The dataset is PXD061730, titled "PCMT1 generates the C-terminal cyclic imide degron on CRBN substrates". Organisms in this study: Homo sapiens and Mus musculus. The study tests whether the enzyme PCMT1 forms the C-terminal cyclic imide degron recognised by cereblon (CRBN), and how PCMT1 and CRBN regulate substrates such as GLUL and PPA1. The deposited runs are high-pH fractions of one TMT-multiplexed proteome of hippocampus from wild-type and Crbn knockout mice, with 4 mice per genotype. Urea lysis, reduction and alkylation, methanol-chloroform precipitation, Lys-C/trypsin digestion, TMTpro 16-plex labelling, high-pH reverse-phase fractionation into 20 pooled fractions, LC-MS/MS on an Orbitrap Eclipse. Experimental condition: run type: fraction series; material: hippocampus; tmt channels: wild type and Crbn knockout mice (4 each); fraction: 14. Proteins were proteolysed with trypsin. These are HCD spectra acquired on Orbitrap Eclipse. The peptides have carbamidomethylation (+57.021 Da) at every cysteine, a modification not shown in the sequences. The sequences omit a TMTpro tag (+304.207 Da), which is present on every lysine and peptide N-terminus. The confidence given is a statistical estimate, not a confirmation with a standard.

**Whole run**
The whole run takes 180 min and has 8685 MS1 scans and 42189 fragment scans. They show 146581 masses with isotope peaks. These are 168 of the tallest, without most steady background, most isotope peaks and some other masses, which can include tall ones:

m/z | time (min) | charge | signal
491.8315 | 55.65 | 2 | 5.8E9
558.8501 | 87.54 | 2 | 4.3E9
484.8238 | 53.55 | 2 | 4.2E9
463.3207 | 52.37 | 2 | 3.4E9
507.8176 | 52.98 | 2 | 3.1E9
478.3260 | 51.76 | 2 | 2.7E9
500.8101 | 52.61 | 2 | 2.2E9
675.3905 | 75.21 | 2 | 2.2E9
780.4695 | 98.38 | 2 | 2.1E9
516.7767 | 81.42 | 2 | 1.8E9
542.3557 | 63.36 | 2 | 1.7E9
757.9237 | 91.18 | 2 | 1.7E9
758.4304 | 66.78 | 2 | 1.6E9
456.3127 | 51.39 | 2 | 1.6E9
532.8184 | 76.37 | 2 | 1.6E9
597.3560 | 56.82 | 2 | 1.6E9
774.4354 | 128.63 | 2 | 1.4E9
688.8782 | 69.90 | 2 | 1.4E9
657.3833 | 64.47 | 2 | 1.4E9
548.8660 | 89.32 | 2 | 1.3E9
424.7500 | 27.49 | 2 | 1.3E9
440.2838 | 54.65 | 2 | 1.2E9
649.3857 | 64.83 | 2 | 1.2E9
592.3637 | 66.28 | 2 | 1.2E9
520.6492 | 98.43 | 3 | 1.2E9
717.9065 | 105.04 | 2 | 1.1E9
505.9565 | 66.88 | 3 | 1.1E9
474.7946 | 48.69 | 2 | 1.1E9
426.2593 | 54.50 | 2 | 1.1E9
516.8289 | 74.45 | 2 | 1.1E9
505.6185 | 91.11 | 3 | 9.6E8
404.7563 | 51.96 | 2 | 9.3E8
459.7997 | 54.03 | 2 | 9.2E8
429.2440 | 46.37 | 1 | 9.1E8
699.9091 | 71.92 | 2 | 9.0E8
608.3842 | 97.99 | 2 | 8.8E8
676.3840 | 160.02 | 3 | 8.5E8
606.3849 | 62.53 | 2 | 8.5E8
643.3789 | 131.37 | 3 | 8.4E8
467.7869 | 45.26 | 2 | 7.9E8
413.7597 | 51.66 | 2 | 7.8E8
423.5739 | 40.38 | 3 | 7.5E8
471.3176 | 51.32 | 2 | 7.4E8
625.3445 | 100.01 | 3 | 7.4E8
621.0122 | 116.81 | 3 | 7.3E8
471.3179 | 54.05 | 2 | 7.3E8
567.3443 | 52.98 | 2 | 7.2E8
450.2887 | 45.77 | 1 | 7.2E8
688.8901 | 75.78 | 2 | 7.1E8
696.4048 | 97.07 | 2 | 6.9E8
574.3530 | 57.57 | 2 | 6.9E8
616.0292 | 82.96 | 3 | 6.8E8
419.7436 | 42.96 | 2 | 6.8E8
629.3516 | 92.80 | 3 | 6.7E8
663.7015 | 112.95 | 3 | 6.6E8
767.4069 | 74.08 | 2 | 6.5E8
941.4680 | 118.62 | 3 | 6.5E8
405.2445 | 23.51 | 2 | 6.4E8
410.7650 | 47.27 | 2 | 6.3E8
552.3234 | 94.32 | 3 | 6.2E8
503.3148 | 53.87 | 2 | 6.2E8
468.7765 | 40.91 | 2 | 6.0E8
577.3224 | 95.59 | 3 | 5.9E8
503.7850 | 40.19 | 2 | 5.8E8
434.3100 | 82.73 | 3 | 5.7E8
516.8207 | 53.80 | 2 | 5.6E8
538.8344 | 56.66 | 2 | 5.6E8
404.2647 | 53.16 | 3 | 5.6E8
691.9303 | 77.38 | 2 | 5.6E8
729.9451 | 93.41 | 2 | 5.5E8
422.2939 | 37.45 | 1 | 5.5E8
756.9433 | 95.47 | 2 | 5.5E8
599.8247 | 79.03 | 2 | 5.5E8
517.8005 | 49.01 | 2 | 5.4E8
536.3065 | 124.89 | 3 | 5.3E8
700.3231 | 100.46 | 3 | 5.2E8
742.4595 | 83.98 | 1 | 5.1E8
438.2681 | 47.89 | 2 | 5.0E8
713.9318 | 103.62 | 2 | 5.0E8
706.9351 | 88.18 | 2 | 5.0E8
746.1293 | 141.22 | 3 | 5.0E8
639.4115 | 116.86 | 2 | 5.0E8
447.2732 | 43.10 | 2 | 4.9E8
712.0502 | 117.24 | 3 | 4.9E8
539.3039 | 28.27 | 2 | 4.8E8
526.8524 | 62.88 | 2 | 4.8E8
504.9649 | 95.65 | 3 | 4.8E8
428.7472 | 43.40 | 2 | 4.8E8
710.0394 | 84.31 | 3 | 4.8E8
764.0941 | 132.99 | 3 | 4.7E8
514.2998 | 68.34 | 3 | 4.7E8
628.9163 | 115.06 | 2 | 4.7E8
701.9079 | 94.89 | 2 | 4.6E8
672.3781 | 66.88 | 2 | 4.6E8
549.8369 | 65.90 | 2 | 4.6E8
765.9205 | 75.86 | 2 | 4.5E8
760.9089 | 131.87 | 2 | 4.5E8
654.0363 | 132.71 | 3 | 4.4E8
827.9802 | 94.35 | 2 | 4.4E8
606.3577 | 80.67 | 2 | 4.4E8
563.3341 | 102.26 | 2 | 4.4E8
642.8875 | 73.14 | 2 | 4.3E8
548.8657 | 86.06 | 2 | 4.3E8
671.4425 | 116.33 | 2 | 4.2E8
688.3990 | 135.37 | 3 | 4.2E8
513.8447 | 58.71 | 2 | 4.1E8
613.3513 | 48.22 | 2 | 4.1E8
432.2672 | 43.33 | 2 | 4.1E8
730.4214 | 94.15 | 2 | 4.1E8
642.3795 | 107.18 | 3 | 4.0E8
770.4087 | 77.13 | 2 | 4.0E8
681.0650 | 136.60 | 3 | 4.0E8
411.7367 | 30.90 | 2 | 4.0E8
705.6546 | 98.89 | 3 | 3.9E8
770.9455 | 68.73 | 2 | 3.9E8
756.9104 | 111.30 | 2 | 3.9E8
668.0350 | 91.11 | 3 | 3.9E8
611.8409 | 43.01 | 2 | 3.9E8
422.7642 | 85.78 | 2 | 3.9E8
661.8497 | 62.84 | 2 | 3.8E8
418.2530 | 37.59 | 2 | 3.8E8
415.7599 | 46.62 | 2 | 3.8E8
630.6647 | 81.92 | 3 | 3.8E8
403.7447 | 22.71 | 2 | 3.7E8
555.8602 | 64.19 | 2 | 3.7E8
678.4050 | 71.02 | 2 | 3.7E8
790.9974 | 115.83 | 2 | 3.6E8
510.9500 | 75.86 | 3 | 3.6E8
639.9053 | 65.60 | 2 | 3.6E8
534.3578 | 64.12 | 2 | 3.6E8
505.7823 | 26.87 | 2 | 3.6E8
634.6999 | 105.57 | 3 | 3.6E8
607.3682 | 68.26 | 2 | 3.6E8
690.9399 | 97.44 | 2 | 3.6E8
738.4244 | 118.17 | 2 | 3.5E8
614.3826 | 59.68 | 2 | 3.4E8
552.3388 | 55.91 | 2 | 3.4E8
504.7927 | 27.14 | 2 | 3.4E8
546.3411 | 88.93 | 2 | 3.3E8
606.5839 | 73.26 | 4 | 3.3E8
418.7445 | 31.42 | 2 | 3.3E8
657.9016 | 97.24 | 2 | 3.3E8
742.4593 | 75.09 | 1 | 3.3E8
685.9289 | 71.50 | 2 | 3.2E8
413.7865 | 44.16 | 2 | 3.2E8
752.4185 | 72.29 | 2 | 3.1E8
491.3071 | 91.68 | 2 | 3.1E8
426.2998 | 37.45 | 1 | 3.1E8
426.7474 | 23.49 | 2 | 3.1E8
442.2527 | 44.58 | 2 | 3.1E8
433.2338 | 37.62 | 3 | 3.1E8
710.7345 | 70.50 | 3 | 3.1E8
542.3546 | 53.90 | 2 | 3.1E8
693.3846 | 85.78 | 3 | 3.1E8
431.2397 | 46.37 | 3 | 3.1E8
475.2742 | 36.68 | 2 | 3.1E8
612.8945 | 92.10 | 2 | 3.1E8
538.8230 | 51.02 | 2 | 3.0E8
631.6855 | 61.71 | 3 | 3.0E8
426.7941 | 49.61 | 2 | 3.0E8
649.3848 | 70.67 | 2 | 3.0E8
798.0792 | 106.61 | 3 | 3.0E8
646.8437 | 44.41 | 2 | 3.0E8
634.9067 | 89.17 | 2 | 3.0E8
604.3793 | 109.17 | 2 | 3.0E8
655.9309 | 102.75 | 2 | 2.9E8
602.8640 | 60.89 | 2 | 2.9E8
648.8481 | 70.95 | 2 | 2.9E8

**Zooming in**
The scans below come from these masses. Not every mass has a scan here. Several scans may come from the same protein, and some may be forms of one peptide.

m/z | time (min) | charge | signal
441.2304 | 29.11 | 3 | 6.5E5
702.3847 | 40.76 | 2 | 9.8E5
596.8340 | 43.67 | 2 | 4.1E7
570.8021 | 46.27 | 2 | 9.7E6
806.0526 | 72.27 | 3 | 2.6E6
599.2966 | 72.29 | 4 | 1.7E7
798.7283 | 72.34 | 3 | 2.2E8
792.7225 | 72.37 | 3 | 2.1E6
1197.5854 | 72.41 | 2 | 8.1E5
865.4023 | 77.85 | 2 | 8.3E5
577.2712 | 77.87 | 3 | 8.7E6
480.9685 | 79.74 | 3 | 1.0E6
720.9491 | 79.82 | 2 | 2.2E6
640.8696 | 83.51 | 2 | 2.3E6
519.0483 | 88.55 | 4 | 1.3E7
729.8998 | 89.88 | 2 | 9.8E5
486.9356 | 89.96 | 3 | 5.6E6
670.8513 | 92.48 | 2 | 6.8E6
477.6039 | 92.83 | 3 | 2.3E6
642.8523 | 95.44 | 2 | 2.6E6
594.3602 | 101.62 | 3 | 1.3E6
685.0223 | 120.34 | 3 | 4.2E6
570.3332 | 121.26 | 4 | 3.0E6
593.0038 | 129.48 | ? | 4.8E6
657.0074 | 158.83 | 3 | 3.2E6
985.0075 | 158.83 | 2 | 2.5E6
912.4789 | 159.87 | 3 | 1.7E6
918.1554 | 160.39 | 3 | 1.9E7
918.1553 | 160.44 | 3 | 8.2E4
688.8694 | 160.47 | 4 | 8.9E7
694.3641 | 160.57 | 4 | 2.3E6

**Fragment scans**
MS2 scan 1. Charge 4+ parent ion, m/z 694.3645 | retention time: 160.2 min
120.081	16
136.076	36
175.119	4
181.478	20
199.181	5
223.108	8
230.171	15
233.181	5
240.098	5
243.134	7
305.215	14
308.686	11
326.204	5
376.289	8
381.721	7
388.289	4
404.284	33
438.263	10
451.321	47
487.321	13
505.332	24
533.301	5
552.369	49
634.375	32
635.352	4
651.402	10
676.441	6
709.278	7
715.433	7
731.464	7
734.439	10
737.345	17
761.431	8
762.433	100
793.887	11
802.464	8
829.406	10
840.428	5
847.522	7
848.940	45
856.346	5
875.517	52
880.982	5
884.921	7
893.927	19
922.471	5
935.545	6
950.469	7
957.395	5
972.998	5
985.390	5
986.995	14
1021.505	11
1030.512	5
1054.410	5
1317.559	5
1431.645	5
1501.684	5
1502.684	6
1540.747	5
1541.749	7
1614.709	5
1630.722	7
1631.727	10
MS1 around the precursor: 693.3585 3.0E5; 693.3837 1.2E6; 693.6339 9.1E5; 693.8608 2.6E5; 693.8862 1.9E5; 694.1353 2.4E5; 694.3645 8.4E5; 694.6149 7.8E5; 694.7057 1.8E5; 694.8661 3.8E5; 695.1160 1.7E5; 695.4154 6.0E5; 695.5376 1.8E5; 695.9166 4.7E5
Annotation: 120.081 imm(F), 136.076 imm(Y), 243.134 int(IE), 305.215 cleaved tag, 376.289 a1, 404.284 b1, 451.321 y1, 487.321 b2-18, 505.332 b2, 552.369 y2, 634.375 b3, 715.433 y3, 734.439 a4, 737.345 y10^2+, 762.433 b4, 793.887 y11^2+, 802.464 y4, 829.406 y12^2+, 847.522 a5, 875.517 b5, 884.921 y13-18^2+, 893.927 y13^2+, 950.469 y14^2+
First choice: VTEQLIEAISNGDFESYTK + a sodium ion in place of a proton (+21.982 Da) (site open)
Match probability: 90%
From: Calcium/calmodulin-dependent protein kinase type II subunit alpha (Camk2a, P11798)

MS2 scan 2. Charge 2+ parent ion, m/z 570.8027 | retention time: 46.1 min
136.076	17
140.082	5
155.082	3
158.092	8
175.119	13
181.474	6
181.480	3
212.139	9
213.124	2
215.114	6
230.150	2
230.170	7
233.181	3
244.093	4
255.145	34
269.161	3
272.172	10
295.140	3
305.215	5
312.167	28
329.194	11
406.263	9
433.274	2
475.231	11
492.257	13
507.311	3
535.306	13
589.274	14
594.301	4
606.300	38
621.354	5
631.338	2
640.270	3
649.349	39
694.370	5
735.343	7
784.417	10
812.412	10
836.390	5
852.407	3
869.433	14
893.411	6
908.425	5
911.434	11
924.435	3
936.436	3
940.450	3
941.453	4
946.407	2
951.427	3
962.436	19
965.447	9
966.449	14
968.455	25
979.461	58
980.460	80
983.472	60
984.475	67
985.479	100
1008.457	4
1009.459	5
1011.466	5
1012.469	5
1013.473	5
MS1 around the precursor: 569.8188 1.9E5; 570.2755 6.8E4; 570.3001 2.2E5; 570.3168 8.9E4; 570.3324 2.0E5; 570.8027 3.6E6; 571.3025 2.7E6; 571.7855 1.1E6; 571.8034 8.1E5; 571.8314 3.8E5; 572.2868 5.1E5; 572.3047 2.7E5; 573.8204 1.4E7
Annotation: 136.076 imm(Y), 158.092 y1-17, 175.119 y1, 255.145 y2-17, 272.172 y2, 295.140 y5-17^2+, 305.215 cleaved tag, 312.167 y3-17, 329.194 y3, 406.263 b1, 475.231 y4-17, 492.257 y4, 507.311 a2, 535.306 b2, 589.274 y5-17, 606.300 y5, 621.354 a3, 631.338 b3-18, 649.349 b3, 735.343 y6, 784.417 a4, 812.412 b4, 852.407 b5-17, 869.433 b5
First choice: TENYGPR
Match probability: 99%
From: Intracellular hyaluronan-binding protein 4 (Habp4, Q9JKS5)

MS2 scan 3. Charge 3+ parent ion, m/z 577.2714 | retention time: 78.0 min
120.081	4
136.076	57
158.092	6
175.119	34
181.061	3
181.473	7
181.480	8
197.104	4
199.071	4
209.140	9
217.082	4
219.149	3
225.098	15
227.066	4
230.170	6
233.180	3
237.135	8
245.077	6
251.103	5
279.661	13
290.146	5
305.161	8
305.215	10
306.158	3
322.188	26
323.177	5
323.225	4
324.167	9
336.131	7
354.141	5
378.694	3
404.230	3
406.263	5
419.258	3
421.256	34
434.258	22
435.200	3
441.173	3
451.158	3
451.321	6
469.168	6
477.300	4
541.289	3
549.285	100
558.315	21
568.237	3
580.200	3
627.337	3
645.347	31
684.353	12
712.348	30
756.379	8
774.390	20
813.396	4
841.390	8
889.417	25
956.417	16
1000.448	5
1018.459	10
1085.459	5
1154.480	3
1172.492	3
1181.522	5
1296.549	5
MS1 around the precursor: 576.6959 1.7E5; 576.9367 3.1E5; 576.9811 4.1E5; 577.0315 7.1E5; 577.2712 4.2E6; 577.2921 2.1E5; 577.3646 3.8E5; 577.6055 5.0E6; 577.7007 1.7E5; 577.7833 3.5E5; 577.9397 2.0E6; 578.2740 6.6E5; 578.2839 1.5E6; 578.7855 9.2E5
Annotation: 120.081 imm(F), 136.076 imm(Y), 158.092 y1-17, 175.119 y1, 197.104 int(SH-28), 199.071 int(ES-18), 209.140 int(HV-28), 217.082 int(ES), 225.098 int(SH), 227.066 int(ED-18), 237.135 int(HV), 245.077 int(ED), 279.661 y4^2+, 305.161 y2-17, 305.215 cleaved tag, 306.158 int(SHV-18), 322.188 y2, 323.177 y5^2+, 324.167 int(SHV), 336.131 int(ESH-18), 354.141 int(ESH), 378.694 y6-18^2+, 404.230 y3-17, 406.263 a1, 421.256 y3, 434.258 b1, 469.168 int(DESH), 541.289 y4-17, 549.285 b2, 558.315 y4, 627.337 y5-18, 645.347 y5, 684.353 a3, 712.348 b3, 756.379 y6-18, 774.390 y6, 813.396 a4, 841.390 b4, 889.417 y7, 956.417 b5, 1000.448 y8-18, 1018.459 y8, 1085.459 b6, 1154.480 b7-18, 1172.492 b7, 1181.522 y9, 1296.549 y10
First choice: EDYEDESHVFR
Match probability: 99%
From: Intracellular hyaluronan-binding protein 4 (Habp4, Q9JKS5)

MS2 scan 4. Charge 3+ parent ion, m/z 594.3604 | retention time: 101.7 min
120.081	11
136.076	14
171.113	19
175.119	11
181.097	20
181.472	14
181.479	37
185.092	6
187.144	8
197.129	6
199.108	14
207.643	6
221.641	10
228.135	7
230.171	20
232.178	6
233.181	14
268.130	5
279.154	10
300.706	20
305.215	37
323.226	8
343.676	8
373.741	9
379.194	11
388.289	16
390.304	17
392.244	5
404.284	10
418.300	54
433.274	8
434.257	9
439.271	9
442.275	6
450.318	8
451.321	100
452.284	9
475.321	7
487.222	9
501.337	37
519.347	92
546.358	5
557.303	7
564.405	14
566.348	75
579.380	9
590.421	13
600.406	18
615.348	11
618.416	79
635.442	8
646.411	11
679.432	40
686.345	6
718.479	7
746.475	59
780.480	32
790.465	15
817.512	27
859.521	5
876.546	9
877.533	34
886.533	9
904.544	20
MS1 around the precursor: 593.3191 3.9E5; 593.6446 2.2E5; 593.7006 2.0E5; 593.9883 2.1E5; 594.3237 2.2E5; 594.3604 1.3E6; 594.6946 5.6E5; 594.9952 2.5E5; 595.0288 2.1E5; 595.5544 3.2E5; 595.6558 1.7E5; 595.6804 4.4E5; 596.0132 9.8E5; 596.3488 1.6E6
Annotation: 171.113 int(PT-28), 181.097 int(PT-18), 185.092 int(SP), 199.108 int(PT), 228.135 int(VQ), 305.215 cleaved tag, 390.304 a1, 418.300 b1, 439.271 y5^2+, 451.321 y1, 501.337 b2-18, 519.347 b2, 566.348 y2, 590.421 a3, 600.406 b3-18, 618.416 b3, 679.432 y3, 718.479 a4, 746.475 b4, 780.480 y4, 817.512 b5, 859.521 y5-18, 876.546 a6, 877.533 y5, 886.533 b6-18, 904.544 b6
First choice: ITVQASPTLDK
Match probability: 99%
From: Mitogen-activated protein kinase kinase kinase 10 (Map3k10, Q66L42) (or a close relative)

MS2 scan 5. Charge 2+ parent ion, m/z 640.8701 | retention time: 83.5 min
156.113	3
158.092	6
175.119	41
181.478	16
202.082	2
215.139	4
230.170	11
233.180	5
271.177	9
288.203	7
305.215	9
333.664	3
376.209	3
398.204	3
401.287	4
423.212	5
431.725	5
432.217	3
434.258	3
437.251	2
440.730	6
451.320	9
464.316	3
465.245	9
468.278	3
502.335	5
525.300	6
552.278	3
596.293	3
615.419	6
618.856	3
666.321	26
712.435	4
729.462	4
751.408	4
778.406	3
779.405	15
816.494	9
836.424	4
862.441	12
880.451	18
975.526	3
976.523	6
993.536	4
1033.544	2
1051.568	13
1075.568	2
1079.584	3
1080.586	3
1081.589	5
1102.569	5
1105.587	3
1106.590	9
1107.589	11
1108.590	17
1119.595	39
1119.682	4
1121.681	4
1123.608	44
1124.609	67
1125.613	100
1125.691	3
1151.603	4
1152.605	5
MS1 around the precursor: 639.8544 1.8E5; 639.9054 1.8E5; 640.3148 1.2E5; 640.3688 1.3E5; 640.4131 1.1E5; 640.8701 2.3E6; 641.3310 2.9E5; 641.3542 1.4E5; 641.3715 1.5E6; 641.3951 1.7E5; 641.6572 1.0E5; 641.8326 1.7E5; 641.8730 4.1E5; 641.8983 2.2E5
Annotation: 158.092 y1-17, 175.119 y1, 271.177 y2-17, 288.203 y2, 305.215 cleaved tag, 401.287 y3, 437.251 a1, 465.245 b1, 502.335 y4, 552.278 b2, 615.419 y5, 666.321 b3, 712.435 y6-17, 729.462 y6, 751.408 a4, 779.405 b4, 816.494 y7, 862.441 b5-18, 880.451 b5, 975.526 b6-18, 993.536 b6
First choice: CSNITIIR
Match probability: 99%
From: Uridine phosphorylase 1 (Upp1, P52624)

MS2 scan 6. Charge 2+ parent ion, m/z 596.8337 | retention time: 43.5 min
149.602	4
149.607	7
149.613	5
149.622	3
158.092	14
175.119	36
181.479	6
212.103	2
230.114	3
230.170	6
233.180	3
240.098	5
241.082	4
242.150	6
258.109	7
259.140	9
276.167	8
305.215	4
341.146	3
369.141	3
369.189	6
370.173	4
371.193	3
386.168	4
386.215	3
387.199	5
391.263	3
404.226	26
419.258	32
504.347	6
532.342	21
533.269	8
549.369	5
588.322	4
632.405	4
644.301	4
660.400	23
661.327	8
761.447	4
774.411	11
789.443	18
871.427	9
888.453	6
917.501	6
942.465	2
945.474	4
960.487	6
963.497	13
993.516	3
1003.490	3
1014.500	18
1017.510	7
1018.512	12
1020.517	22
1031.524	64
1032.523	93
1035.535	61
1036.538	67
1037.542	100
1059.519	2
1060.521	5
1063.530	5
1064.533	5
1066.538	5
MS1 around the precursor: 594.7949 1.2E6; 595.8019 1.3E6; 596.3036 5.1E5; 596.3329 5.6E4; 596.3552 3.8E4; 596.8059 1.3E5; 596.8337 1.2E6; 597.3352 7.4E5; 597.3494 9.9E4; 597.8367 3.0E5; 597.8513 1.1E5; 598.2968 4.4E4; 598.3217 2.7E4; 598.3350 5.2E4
Annotation: 158.092 y1-17, 175.119 y1, 259.140 y2-17, 276.167 y2, 305.215 cleaved tag, 371.193 int(LQE), 386.168 int(QEQ), 386.215 y3-18, 387.199 y3-17, 391.263 a1, 404.226 y3, 419.258 b1, 504.347 a2, 532.342 b2, 533.269 y4, 588.322 parent-17^2+, 632.405 a3, 644.301 y5-17, 660.400 b3, 661.327 y5, 761.447 a4, 774.411 y6, 789.443 b4, 917.501 b5
First choice: NLQEQTR
Match probability: 99%
From: Intracellular hyaluronan-binding protein 4 (Habp4, Q9JKS5)

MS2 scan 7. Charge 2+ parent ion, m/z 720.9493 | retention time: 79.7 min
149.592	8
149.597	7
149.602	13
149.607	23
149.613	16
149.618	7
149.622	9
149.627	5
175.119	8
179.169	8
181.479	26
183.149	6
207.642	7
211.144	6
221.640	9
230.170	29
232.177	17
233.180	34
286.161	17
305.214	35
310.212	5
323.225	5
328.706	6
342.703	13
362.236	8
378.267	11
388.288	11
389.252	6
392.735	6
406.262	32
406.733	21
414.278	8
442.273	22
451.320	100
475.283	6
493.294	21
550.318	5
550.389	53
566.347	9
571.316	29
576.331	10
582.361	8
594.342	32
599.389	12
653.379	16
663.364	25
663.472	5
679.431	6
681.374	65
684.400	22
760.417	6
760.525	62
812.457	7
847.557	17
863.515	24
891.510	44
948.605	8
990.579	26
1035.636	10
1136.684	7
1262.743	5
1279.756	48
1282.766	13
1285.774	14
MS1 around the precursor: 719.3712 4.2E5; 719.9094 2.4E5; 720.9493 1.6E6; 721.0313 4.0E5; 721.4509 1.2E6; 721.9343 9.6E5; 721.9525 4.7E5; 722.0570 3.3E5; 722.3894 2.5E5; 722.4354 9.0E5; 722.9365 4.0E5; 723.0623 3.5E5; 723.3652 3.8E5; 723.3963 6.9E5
Annotation: 183.149 int(PI-28), 211.144 int(PI), 305.214 cleaved tag, 310.212 int(PIV), 378.267 a1, 406.262 b1, 451.320 y1, 475.283 b2-18, 493.294 b2, 550.389 y2, 566.347 a3, 576.331 b3-18, 594.342 b3, 653.379 a4, 663.364 b4-18, 663.472 y3, 681.374 b4, 760.417 b5-18, 760.525 y4, 847.557 y5, 863.515 a6, 891.510 b6, 948.605 y6, 990.579 b7, 1035.636 y7
First choice: TSTSPIVK
Match probability: 99%
From: Immunoglobulin kappa constant (Igkc, P01837)

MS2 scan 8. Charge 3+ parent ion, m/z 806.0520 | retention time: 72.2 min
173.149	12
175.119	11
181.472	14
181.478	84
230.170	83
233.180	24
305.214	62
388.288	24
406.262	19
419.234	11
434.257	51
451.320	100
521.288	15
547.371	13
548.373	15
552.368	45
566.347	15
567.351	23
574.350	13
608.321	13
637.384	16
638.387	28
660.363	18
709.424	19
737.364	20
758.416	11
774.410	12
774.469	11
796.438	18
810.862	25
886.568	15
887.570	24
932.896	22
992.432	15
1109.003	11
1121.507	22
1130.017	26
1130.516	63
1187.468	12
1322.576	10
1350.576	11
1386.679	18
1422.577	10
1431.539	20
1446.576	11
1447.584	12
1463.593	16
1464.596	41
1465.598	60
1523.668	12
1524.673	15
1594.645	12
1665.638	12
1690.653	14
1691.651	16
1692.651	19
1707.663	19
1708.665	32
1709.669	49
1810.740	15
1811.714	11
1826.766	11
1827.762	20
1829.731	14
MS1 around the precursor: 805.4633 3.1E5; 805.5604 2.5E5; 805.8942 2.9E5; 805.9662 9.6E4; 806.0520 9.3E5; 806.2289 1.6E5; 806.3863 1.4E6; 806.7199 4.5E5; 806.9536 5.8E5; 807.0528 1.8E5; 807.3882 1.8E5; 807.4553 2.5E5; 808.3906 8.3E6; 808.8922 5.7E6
Annotation: 305.214 cleaved tag, 406.262 a1, 434.257 b1, 451.320 y1, 521.288 b2, 552.368 y2, 608.321 b3, 737.364 b4, 796.438 y4
First choice: ESSESTNTTIEDEDTK, carrying a sodium ion in place of a proton (+21.982 Da) at an undetermined site
Match probability: 40%
Alternative assignments: something else - 60%
From: Calcium/calmodulin-dependent protein kinase type II subunit alpha (Camk2a, P11798), if the peptide is right

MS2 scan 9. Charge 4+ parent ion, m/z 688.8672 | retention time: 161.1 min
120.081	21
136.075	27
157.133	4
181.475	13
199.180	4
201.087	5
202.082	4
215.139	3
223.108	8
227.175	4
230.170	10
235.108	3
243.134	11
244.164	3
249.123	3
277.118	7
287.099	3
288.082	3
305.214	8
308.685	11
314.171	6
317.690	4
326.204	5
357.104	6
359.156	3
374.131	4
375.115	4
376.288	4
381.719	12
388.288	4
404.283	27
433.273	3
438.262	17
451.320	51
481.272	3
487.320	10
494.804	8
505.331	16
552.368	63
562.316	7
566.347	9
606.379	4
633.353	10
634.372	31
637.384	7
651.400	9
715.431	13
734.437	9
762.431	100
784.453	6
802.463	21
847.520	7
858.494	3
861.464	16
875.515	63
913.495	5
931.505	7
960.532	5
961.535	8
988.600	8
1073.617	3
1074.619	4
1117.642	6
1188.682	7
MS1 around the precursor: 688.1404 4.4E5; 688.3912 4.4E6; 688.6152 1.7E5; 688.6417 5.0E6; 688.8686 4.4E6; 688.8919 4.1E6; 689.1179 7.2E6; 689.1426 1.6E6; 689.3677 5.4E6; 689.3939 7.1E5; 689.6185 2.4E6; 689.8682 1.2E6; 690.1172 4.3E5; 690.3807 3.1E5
Compared with scan 1, this peptide measures about 21.99 Da lighter. Recurring here: that scan's b2, b3, b4, b5, y1, y2, y3 and y4.
Annotation: 120.081 imm(F), 136.075 imm(Y), 199.180 int(LI-28), 201.087 int(EA), 202.082 int(SN), 215.139 int(IE-28), 227.175 int(LI), 243.134 int(IE), 249.123 int(FE-28), 277.118 int(FE), 287.099 int(NGD), 305.214 cleaved tag, 314.171 int(IEA), 359.156 int(TEQ), 374.131 int(SNGD), 376.288 a1, 404.283 b1, 451.320 y1, 487.320 b2-18, 505.331 b2, 552.368 y2, 606.379 a3, 634.372 b3, 715.431 y3, 734.437 a4, 762.431 b4, 784.453 y4-18, 802.463 y4, 847.520 a5, 858.494 b5-17, 875.515 b5, 913.495 y5-18, 931.505 y5, 988.600 b6, 1117.642 b7, 1188.682 b8
First choice: VTEQLIEAISNGDFESYTK
Match probability: 99%
From: Calcium/calmodulin-dependent protein kinase type II subunit alpha (Camk2a, P11798)
Probably co-isolated: QEAIDVLLLGNTLNSDLADK (4+), giving 562.316 b2, 566.347 y2, 633.353 b3, 637.384 y3, 861.464 b5, 960.532 b6, 1073.617 b7

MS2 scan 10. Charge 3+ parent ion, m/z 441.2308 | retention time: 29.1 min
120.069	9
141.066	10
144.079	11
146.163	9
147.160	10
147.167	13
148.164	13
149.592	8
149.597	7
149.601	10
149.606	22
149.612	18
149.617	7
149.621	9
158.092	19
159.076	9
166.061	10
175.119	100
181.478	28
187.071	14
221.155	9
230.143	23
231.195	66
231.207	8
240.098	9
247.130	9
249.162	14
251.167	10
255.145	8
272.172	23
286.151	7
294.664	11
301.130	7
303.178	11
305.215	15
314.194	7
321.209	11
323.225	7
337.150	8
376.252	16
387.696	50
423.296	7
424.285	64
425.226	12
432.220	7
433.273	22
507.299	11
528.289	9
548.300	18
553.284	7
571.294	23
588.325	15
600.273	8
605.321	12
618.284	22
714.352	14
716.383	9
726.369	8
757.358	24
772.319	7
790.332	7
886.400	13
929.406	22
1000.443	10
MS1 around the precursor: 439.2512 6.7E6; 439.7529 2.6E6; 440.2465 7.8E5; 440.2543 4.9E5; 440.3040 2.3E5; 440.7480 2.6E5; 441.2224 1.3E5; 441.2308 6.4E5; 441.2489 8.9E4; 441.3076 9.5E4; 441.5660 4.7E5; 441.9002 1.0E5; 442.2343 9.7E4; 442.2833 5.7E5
Annotation: 158.092 y1-17, 175.119 y1, 230.143 y3^2+, 286.151 y4-17^2+, 294.664 y4^2+, 305.215 cleaved tag, 314.194 y2-17, 376.252 b1, 387.696 y6^2+, 433.273 b2, 548.300 b3, 571.294 y4-17, 588.325 y4, 605.321 b4, 757.358 y6-17, 929.406 y8-17
First choice: AGDGEEQRR
Match probability: 99%
From: Mitogen-activated protein kinase kinase kinase 10 (Map3k10, Q66L42)

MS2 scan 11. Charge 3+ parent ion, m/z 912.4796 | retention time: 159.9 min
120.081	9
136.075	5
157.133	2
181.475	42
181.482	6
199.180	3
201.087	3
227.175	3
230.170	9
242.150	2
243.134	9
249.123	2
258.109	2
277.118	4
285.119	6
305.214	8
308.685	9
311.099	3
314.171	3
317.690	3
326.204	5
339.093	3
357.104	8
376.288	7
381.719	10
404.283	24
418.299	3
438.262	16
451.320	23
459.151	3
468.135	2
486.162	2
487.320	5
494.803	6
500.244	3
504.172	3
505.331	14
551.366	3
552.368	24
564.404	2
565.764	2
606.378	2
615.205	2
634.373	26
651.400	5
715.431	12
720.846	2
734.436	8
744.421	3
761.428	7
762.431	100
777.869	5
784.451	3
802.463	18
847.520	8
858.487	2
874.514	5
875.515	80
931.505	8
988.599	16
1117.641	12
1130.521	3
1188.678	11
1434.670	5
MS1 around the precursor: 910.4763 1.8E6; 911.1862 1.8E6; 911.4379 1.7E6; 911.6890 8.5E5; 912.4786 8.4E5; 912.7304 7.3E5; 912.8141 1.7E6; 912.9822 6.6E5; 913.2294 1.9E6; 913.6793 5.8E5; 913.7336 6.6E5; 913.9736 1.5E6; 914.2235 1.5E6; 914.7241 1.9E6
Compared with scan 9, this peptide measures about 17.02 Da lighter. Recurring here: scan 9's b6, b7, b8, y1, y2, y3, y4 and y5.
Annotation: 120.081 imm(F), 136.075 imm(Y), 199.180 int(LI-28), 201.087 int(EA), 227.175 int(LI), 242.150 int(QL), 243.134 int(IE), 249.123 int(FE-28), 258.109 int(EQ), 277.118 int(FE), 305.214 cleaved tag, 314.171 int(IEA), 357.104 int(SN[-17.0265]GD), 376.288 a1, 404.283 b1, 451.320 y1, 487.320 b2-18, 505.331 b2, 552.368 y2, 606.378 a3, 634.373 b3, 715.431 y3, 734.436 a4, 744.421 b4-18, 762.431 b4, 784.451 y4-18, 802.463 y4, 847.520 a5, 858.487 b5-17, 875.515 b5, 931.505 y5, 988.599 b6, 1117.641 b7, 1188.678 b8, 1434.670 y10
First choice: VTEQLIEAISN[-17.0265]GDFESYTK
Match probability: 70%
Alternative assignments: something else - 30%
From: Calcium/calmodulin-dependent protein kinase type II subunit alpha (Camk2a, P11798), if the peptide is right

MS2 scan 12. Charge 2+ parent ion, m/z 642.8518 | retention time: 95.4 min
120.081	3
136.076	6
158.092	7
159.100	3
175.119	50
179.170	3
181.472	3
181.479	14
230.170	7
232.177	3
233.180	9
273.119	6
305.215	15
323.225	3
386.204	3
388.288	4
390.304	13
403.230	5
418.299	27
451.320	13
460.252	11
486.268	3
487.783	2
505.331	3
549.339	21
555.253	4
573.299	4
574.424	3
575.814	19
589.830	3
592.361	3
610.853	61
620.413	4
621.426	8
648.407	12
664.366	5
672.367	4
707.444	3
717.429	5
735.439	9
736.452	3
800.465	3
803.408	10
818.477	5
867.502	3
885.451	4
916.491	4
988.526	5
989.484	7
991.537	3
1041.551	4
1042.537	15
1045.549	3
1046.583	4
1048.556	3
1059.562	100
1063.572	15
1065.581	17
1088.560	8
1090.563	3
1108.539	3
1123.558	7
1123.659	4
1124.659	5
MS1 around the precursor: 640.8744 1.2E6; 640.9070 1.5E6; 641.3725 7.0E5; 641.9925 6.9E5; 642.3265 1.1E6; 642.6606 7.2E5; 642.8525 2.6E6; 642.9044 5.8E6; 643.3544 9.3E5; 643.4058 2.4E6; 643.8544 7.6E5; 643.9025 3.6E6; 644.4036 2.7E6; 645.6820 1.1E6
Annotation: 158.092 y1-17, 175.119 y1, 273.119 y2-17, 305.215 cleaved tag, 386.204 y3-17, 390.304 a1, 403.230 y3, 418.299 b1, 486.268 y4-64, 549.339 b2, 573.299 y5-64, 610.853 parent-64^2+, 620.413 a3, 648.407 b3, 672.367 y6-64, 707.444 a4, 717.429 b4-18, 735.439 b4, 803.408 y7-64, 818.477 b5-64, 1046.583 b7-64
First choice: LMVSM[+15.9949]LDR
Match probability: 99%
From: Sorcin (Sri, Q6P069)

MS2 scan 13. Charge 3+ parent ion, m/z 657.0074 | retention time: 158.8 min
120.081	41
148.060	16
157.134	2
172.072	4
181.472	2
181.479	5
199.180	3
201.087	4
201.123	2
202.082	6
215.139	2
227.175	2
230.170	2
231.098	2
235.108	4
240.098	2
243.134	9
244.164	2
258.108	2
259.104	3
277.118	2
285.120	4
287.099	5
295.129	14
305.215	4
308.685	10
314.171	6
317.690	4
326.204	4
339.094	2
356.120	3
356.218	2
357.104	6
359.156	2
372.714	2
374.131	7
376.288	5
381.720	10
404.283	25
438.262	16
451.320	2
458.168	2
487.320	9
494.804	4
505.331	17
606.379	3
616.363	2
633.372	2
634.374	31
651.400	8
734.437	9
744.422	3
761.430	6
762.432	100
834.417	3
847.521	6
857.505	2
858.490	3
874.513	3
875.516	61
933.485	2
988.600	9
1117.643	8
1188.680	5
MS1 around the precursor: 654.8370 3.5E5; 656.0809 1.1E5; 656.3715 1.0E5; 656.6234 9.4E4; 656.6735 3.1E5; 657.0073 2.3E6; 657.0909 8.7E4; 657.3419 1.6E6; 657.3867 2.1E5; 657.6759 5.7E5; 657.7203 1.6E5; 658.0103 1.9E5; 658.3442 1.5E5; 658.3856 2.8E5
Relative to scan 9, the neutral mass is about 783.44 Da lighter. Shared peaks include scan 9's b1, b2, b3, b4, b5, b6, b7 and b8. Shifted by that mass: scan 9's y5 to 148.060 (y1 here).
Annotation: 120.081 imm(F), 148.060 y1, 172.072 int(NG), 199.180 int(LI-28), 201.087 int(EA), 201.123 int(IS), 202.082 int(SN), 215.139 int(IE-28), 227.175 int(LI), 231.098 int(TE), 240.098 int(EQ-18), 243.134 int(IE), 258.108 int(EQ), 259.104 int(SNG), 277.118 y2-18, 287.099 int(NGD), 295.129 y2, 305.215 cleaved tag, 314.171 int(IEA), 356.218 int(LIE), 359.156 int(TEQ), 374.131 int(SNGD), 376.288 a1, 404.283 b1, 487.320 b2-18, 505.331 b2, 606.379 a3, 616.363 b3-18, 634.374 b3, 734.437 a4, 744.422 b4-18, 762.432 b4, 847.521 a5, 857.505 b5-18, 858.490 b5-17, 875.516 b5, 988.600 b6, 1117.643 b7, 1188.680 b8
First choice: VTEQLIEAISNGDFE
Match probability: 99%
From: Calcium/calmodulin-dependent protein kinase type II subunit alpha (Camk2a, P11798)

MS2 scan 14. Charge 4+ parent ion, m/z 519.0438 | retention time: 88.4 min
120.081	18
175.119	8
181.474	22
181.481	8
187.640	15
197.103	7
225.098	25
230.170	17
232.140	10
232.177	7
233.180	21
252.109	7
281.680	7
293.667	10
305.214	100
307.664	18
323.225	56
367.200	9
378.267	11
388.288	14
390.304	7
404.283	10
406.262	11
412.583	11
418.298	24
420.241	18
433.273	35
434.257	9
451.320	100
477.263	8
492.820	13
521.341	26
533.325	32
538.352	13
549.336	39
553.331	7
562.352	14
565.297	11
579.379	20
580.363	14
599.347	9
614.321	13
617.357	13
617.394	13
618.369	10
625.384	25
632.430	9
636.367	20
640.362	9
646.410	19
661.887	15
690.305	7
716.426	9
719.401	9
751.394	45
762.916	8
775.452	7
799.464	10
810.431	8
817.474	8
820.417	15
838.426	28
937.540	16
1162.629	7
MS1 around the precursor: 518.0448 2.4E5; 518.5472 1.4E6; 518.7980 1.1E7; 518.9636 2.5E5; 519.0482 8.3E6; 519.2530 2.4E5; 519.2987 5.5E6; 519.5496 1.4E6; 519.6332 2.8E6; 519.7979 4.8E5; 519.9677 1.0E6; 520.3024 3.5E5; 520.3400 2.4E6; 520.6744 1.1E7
Annotation: none
First choice: unidentified

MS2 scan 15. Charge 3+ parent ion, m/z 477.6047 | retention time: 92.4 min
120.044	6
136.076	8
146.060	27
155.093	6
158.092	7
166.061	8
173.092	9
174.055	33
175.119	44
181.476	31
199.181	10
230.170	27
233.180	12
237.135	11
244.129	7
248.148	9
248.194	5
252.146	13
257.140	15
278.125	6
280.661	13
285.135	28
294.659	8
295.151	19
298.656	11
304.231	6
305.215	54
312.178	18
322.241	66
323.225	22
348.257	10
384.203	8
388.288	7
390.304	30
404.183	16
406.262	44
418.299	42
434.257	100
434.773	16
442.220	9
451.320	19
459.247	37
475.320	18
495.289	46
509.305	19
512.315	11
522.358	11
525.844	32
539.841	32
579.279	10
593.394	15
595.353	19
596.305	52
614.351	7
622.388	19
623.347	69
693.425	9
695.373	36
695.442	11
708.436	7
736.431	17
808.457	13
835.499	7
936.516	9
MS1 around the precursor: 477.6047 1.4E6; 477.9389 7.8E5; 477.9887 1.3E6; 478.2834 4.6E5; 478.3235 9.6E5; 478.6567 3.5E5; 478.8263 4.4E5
Annotation: 158.092 y1-17, 175.119 y1, 295.151 y2-17, 298.656 y4^2+, 305.215 cleaved tag, 312.178 y2, 384.203 int(VHF), 442.220 y3-17, 459.247 y3, 495.289 b1, 579.279 y4-17, 595.353 a2, 596.305 y4, 623.347 b2, 695.373 y5, 708.436 a3, 736.431 b3, 808.457 y6, 835.499 b4, 936.516 y7
First choice: W[+3.9949]QIVHFHR
Match probability: 90%
From: Calcium/calmodulin-dependent protein kinase type II subunit alpha (Camk2a, P11798)

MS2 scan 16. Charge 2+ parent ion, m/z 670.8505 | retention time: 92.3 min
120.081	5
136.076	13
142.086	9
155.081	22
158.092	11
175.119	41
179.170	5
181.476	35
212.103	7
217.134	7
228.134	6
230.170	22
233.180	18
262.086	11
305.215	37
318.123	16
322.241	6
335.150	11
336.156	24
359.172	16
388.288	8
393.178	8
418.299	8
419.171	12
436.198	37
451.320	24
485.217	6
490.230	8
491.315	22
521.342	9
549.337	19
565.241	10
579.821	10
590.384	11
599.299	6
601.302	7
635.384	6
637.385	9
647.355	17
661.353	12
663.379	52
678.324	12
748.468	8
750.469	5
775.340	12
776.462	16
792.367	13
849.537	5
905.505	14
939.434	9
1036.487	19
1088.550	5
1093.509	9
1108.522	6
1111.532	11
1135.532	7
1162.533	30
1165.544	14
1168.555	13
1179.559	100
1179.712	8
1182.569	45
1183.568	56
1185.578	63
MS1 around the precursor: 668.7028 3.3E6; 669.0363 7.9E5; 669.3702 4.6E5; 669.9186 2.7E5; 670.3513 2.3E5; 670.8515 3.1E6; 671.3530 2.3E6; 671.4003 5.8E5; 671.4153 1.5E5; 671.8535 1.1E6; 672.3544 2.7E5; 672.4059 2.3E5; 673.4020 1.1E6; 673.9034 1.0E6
Annotation: 120.081 imm(F), 158.092 y1-17, 175.119 y1, 305.215 cleaved tag, 318.123 y2-17, 335.150 y2, 419.171 y3-17, 436.198 y3, 521.342 a2, 549.337 b2, 565.241 y4, 635.384 a3, 663.379 b3, 678.324 y5, 748.468 a4, 775.340 y6-17, 776.462 b4, 792.367 y6, 905.505 b5, 939.434 y7
First choice: PFNLETCR
Match probability: 99%
From: Sorcin (Sri, Q6P069)

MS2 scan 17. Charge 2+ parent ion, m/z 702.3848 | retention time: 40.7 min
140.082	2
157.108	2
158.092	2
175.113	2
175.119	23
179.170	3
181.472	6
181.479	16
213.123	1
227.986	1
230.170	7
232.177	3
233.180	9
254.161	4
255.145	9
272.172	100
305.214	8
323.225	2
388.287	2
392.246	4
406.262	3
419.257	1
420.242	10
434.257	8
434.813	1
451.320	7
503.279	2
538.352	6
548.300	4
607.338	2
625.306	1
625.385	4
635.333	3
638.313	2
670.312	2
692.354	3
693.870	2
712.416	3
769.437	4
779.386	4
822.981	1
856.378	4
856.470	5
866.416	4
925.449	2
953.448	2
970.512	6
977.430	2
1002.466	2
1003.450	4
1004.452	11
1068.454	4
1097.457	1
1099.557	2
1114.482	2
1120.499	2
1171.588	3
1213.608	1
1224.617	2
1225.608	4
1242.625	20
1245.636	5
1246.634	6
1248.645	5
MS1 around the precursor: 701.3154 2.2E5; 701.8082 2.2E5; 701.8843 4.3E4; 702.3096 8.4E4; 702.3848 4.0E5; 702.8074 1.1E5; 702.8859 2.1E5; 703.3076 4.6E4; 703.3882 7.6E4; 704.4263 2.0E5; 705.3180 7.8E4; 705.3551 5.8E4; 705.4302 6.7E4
Annotation: 305.214 cleaved tag, 406.262 a1, 434.257 b1, 451.320 y1, 538.352 y2, 548.300 b2, 607.338 a3, 625.385 y3, 635.333 b3, 692.354 b4, 693.870 parent-17^2+, 712.416 y4, 769.437 y5, 779.386 b5, 856.470 y6, 866.416 b6, 925.449 a7, 953.448 b7, 970.512 y7
First choice: ENSGSSSK
Match probability: 99%
From: AF4/FMR2 family member 4 (Aff4, Q9ESC8)

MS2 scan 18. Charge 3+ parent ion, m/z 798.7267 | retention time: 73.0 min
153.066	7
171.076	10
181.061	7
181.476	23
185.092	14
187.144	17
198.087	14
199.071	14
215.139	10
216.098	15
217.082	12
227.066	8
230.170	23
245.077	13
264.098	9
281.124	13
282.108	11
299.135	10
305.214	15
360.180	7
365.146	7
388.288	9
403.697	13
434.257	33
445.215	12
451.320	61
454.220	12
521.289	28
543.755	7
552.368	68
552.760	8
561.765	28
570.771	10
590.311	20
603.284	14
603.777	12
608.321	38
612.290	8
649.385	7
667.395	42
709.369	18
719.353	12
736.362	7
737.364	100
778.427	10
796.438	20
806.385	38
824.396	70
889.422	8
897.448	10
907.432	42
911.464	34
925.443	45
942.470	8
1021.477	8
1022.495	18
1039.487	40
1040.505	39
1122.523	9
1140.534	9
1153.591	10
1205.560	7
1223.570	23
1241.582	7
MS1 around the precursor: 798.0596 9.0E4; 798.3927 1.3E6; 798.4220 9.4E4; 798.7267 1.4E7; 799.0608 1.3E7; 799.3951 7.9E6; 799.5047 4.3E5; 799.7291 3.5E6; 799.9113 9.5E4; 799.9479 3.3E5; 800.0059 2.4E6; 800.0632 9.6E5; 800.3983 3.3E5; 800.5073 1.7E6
Annotation: 187.144 int(TI-28), 198.087 int(TN-18), 199.071 int(SE-18), 215.139 int(TI), 216.098 int(TN), 217.082 int(SE), 227.066 int(ED-18), 245.077 int(ED), 305.214 cleaved tag, 434.257 b1, 451.320 y1, 521.289 b2, 552.368 y2, 590.311 b3-18, 608.321 b3, 649.385 y3-18, 667.395 y3, 709.369 a4, 719.353 b4-18, 737.364 b4, 778.427 y4-18, 796.438 y4, 806.385 b5-18, 824.396 b5, 897.448 a6, 907.432 b6-18, 911.464 y5, 925.443 b6, 1021.477 b7-18, 1022.495 y6-18, 1039.487 b7, 1040.505 y6, 1122.523 b8-18, 1140.534 b8, 1153.591 y7, 1223.570 b9-18, 1241.582 b9
First choice: ESSESTNTTIEDEDTK
Match probability: 99%
From: Calcium/calmodulin-dependent protein kinase type II subunit alpha (Camk2a, P11798)

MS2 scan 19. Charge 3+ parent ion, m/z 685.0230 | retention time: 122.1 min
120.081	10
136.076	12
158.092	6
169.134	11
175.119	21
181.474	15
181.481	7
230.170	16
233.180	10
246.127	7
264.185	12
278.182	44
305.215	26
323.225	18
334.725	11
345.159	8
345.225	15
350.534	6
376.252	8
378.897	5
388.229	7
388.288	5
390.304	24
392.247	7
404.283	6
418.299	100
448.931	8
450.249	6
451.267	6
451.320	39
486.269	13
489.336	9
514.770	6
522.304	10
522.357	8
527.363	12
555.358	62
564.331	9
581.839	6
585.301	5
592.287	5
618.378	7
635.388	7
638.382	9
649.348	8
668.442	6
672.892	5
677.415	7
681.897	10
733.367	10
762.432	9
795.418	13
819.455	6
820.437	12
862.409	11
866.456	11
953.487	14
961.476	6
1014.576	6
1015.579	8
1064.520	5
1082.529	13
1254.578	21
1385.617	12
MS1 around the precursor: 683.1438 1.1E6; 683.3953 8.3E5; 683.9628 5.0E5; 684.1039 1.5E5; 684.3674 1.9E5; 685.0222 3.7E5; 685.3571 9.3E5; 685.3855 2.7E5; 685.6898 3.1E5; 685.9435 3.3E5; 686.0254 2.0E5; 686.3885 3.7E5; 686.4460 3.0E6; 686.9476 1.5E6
Annotation: 136.076 imm(Y), 158.092 y1-17, 175.119 y1, 278.182 b2^2+, 305.215 cleaved tag, 334.725 b3^2+, 345.159 int(ACI), 390.304 a1, 418.299 b1, 451.267 y3, 486.269 b6^2+, 522.304 y4, 527.363 a2, 555.358 b2, 585.301 b8-18^2+, 635.388 y5, 668.442 b3, 795.418 y6, 866.456 y7, 953.487 y8, 1064.520 y9-18, 1082.529 y9, 1254.578 y11, 1385.617 y12
First choice: IHLMGDESACIAYIR
Match probability: 99%
From: Calcium/calmodulin-dependent protein kinase type II subunit alpha (Camk2a, P11798)

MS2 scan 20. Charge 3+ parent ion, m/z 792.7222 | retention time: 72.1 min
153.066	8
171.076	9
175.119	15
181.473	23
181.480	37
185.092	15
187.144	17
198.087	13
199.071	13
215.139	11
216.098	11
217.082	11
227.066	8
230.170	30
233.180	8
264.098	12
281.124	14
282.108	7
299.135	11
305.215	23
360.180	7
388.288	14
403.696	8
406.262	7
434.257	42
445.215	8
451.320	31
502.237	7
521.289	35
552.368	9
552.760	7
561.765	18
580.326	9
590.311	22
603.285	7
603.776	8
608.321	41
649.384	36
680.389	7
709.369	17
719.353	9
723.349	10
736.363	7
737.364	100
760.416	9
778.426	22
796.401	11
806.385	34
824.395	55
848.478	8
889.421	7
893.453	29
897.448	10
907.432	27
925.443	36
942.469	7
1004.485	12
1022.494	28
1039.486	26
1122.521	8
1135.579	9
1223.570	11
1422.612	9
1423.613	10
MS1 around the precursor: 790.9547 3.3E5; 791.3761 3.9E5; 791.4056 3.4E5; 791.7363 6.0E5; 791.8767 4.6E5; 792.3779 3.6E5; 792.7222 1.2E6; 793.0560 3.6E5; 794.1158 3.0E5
Annotation: none
First choice: not identified

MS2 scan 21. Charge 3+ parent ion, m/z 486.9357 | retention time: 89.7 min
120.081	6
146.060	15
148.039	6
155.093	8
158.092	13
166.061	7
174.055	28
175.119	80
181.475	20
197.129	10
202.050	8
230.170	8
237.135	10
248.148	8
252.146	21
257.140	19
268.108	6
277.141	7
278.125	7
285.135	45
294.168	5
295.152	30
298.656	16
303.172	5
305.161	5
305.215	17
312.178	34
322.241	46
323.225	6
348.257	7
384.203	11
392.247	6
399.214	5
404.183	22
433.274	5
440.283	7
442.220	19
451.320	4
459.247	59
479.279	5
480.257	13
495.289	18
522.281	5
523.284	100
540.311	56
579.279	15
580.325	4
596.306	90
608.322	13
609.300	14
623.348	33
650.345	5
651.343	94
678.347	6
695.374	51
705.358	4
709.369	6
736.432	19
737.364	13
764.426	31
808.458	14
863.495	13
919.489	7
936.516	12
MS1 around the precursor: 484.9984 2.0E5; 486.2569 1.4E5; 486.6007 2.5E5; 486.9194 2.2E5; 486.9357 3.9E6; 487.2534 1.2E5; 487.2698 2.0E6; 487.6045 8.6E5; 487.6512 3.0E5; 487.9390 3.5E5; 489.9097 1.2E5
Relative to scan 15, the neutral mass is about 27.99 Da heavier. The peaks in common include that scan's y1, y2, y3, y4, y4^2+, y5, y6 and y7. Moved by the same mass: scan 15's b1 to 523.284, b2 to 651.343, b3 to 764.426, b4 to 863.495.
Annotation: 120.081 imm(F), 158.092 y1-17, 175.119 y1, 237.135 int(VH), 257.140 int(HF-28), 285.135 int(HF), 294.168 y2-18, 295.152 y2-17, 298.656 y4^2+, 305.215 cleaved tag, 312.178 y2, 384.203 int(VHF), 442.220 y3-17, 459.247 y3, 495.289 a1, 523.284 b1, 579.279 y4-17, 596.306 y4, 623.348 a2, 651.343 b2, 678.347 y5-17, 695.374 y5, 736.432 a3, 764.426 b3, 808.458 y6, 863.495 b4, 919.489 y7-17, 936.516 y7
First choice: W[+31.9898]QIVHFHR
Match probability: 90%
From: Calcium/calmodulin-dependent protein kinase type II subunit alpha (Camk2a, P11798)

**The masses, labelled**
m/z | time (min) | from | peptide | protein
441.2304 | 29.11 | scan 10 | AGDGEEQRR | Map3k10
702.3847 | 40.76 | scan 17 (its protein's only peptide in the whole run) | ENSGSSSK | Aff4 (rests on one peptide)
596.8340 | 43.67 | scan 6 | NLQEQTR | Habp4
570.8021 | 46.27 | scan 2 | TENYGPR | Habp4
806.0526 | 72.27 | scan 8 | ESSESTNTTIEDEDTK, carrying a sodium ion in place of a proton (+21.982 Da) at an undetermined site (only a guess) | Camk2a, if the peptide is right
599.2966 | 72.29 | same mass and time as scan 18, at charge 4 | ESSESTNTTIEDEDTK | Camk2a
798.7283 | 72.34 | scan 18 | ESSESTNTTIEDEDTK | Camk2a
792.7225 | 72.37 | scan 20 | unknown | -
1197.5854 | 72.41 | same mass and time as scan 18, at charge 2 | ESSESTNTTIEDEDTK | Camk2a
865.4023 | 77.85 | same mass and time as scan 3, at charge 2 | EDYEDESHVFR | Habp4
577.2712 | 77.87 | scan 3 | EDYEDESHVFR | Habp4
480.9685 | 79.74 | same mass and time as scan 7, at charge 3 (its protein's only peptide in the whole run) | TSTSPIVK | Igkc (rests on one peptide)
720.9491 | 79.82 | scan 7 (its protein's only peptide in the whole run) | TSTSPIVK | Igkc (rests on one peptide)
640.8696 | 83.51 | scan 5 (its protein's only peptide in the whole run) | CSNITIIR | Upp1 (rests on one peptide)
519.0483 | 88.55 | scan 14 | unknown | -
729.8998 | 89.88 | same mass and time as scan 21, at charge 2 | W[+31.9898]QIVHFHR | Camk2a
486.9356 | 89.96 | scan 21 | W[+31.9898]QIVHFHR | Camk2a
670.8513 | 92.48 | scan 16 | PFNLETCR | Sri
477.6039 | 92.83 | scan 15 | W[+3.9949]QIVHFHR | Camk2a
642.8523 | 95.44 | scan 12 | LMVSM[+15.9949]LDR | Sri
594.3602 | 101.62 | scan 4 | ITVQASPTLDK | Map3k10 (or a close relative)
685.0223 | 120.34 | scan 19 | IHLMGDESACIAYIR | Camk2a
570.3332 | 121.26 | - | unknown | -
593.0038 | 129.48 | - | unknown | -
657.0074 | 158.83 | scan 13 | VTEQLIEAISNGDFE | Camk2a
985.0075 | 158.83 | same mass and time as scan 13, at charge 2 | VTEQLIEAISNGDFE | Camk2a
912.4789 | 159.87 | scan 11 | VTEQLIEAISN[-17.0265]GDFESYTK (uncertain) | Camk2a, if the peptide is right
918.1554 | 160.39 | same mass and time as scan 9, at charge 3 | VTEQLIEAISNGDFESYTK | Camk2a
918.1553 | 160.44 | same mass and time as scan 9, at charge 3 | VTEQLIEAISNGDFESYTK | Camk2a
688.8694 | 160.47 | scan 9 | VTEQLIEAISNGDFESYTK | Camk2a
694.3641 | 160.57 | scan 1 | VTEQLIEAISNGDFESYTK with a sodium ion in place of a proton (+21.982 Da); the site is not settled | Camk2a

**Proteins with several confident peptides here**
- Scans 1, 9, 13, 15, 18, 19 and 21: 5 peptides of Calcium/calmodulin-dependent protein kinase type II subunit alpha (Camk2a, P11798). These scans cover residues 329-344, 353-371, 419-433 and 462-469 of its 478 residues. Scans 8 and 11 may belong here too.
- Scans 2, 3 and 6: 3 peptides of Intracellular hyaluronan-binding protein 4 (Habp4, Q9JKS5). These scans cover residues 296-302, 335-345 and 383-389 of its 411 residues.
- Scans 4 and 10: 2 peptides of Mitogen-activated protein kinase kinase kinase 10 (Map3k10, Q66L42). These scans cover residues 484-494 and 688-696 of its 940 residues. 1 of the peptides could also come from a close relative.
- Scans 12 and 16: 2 peptides of Sorcin (Sri, Q6P069). These scans cover residues 69-84 of its 198 residues.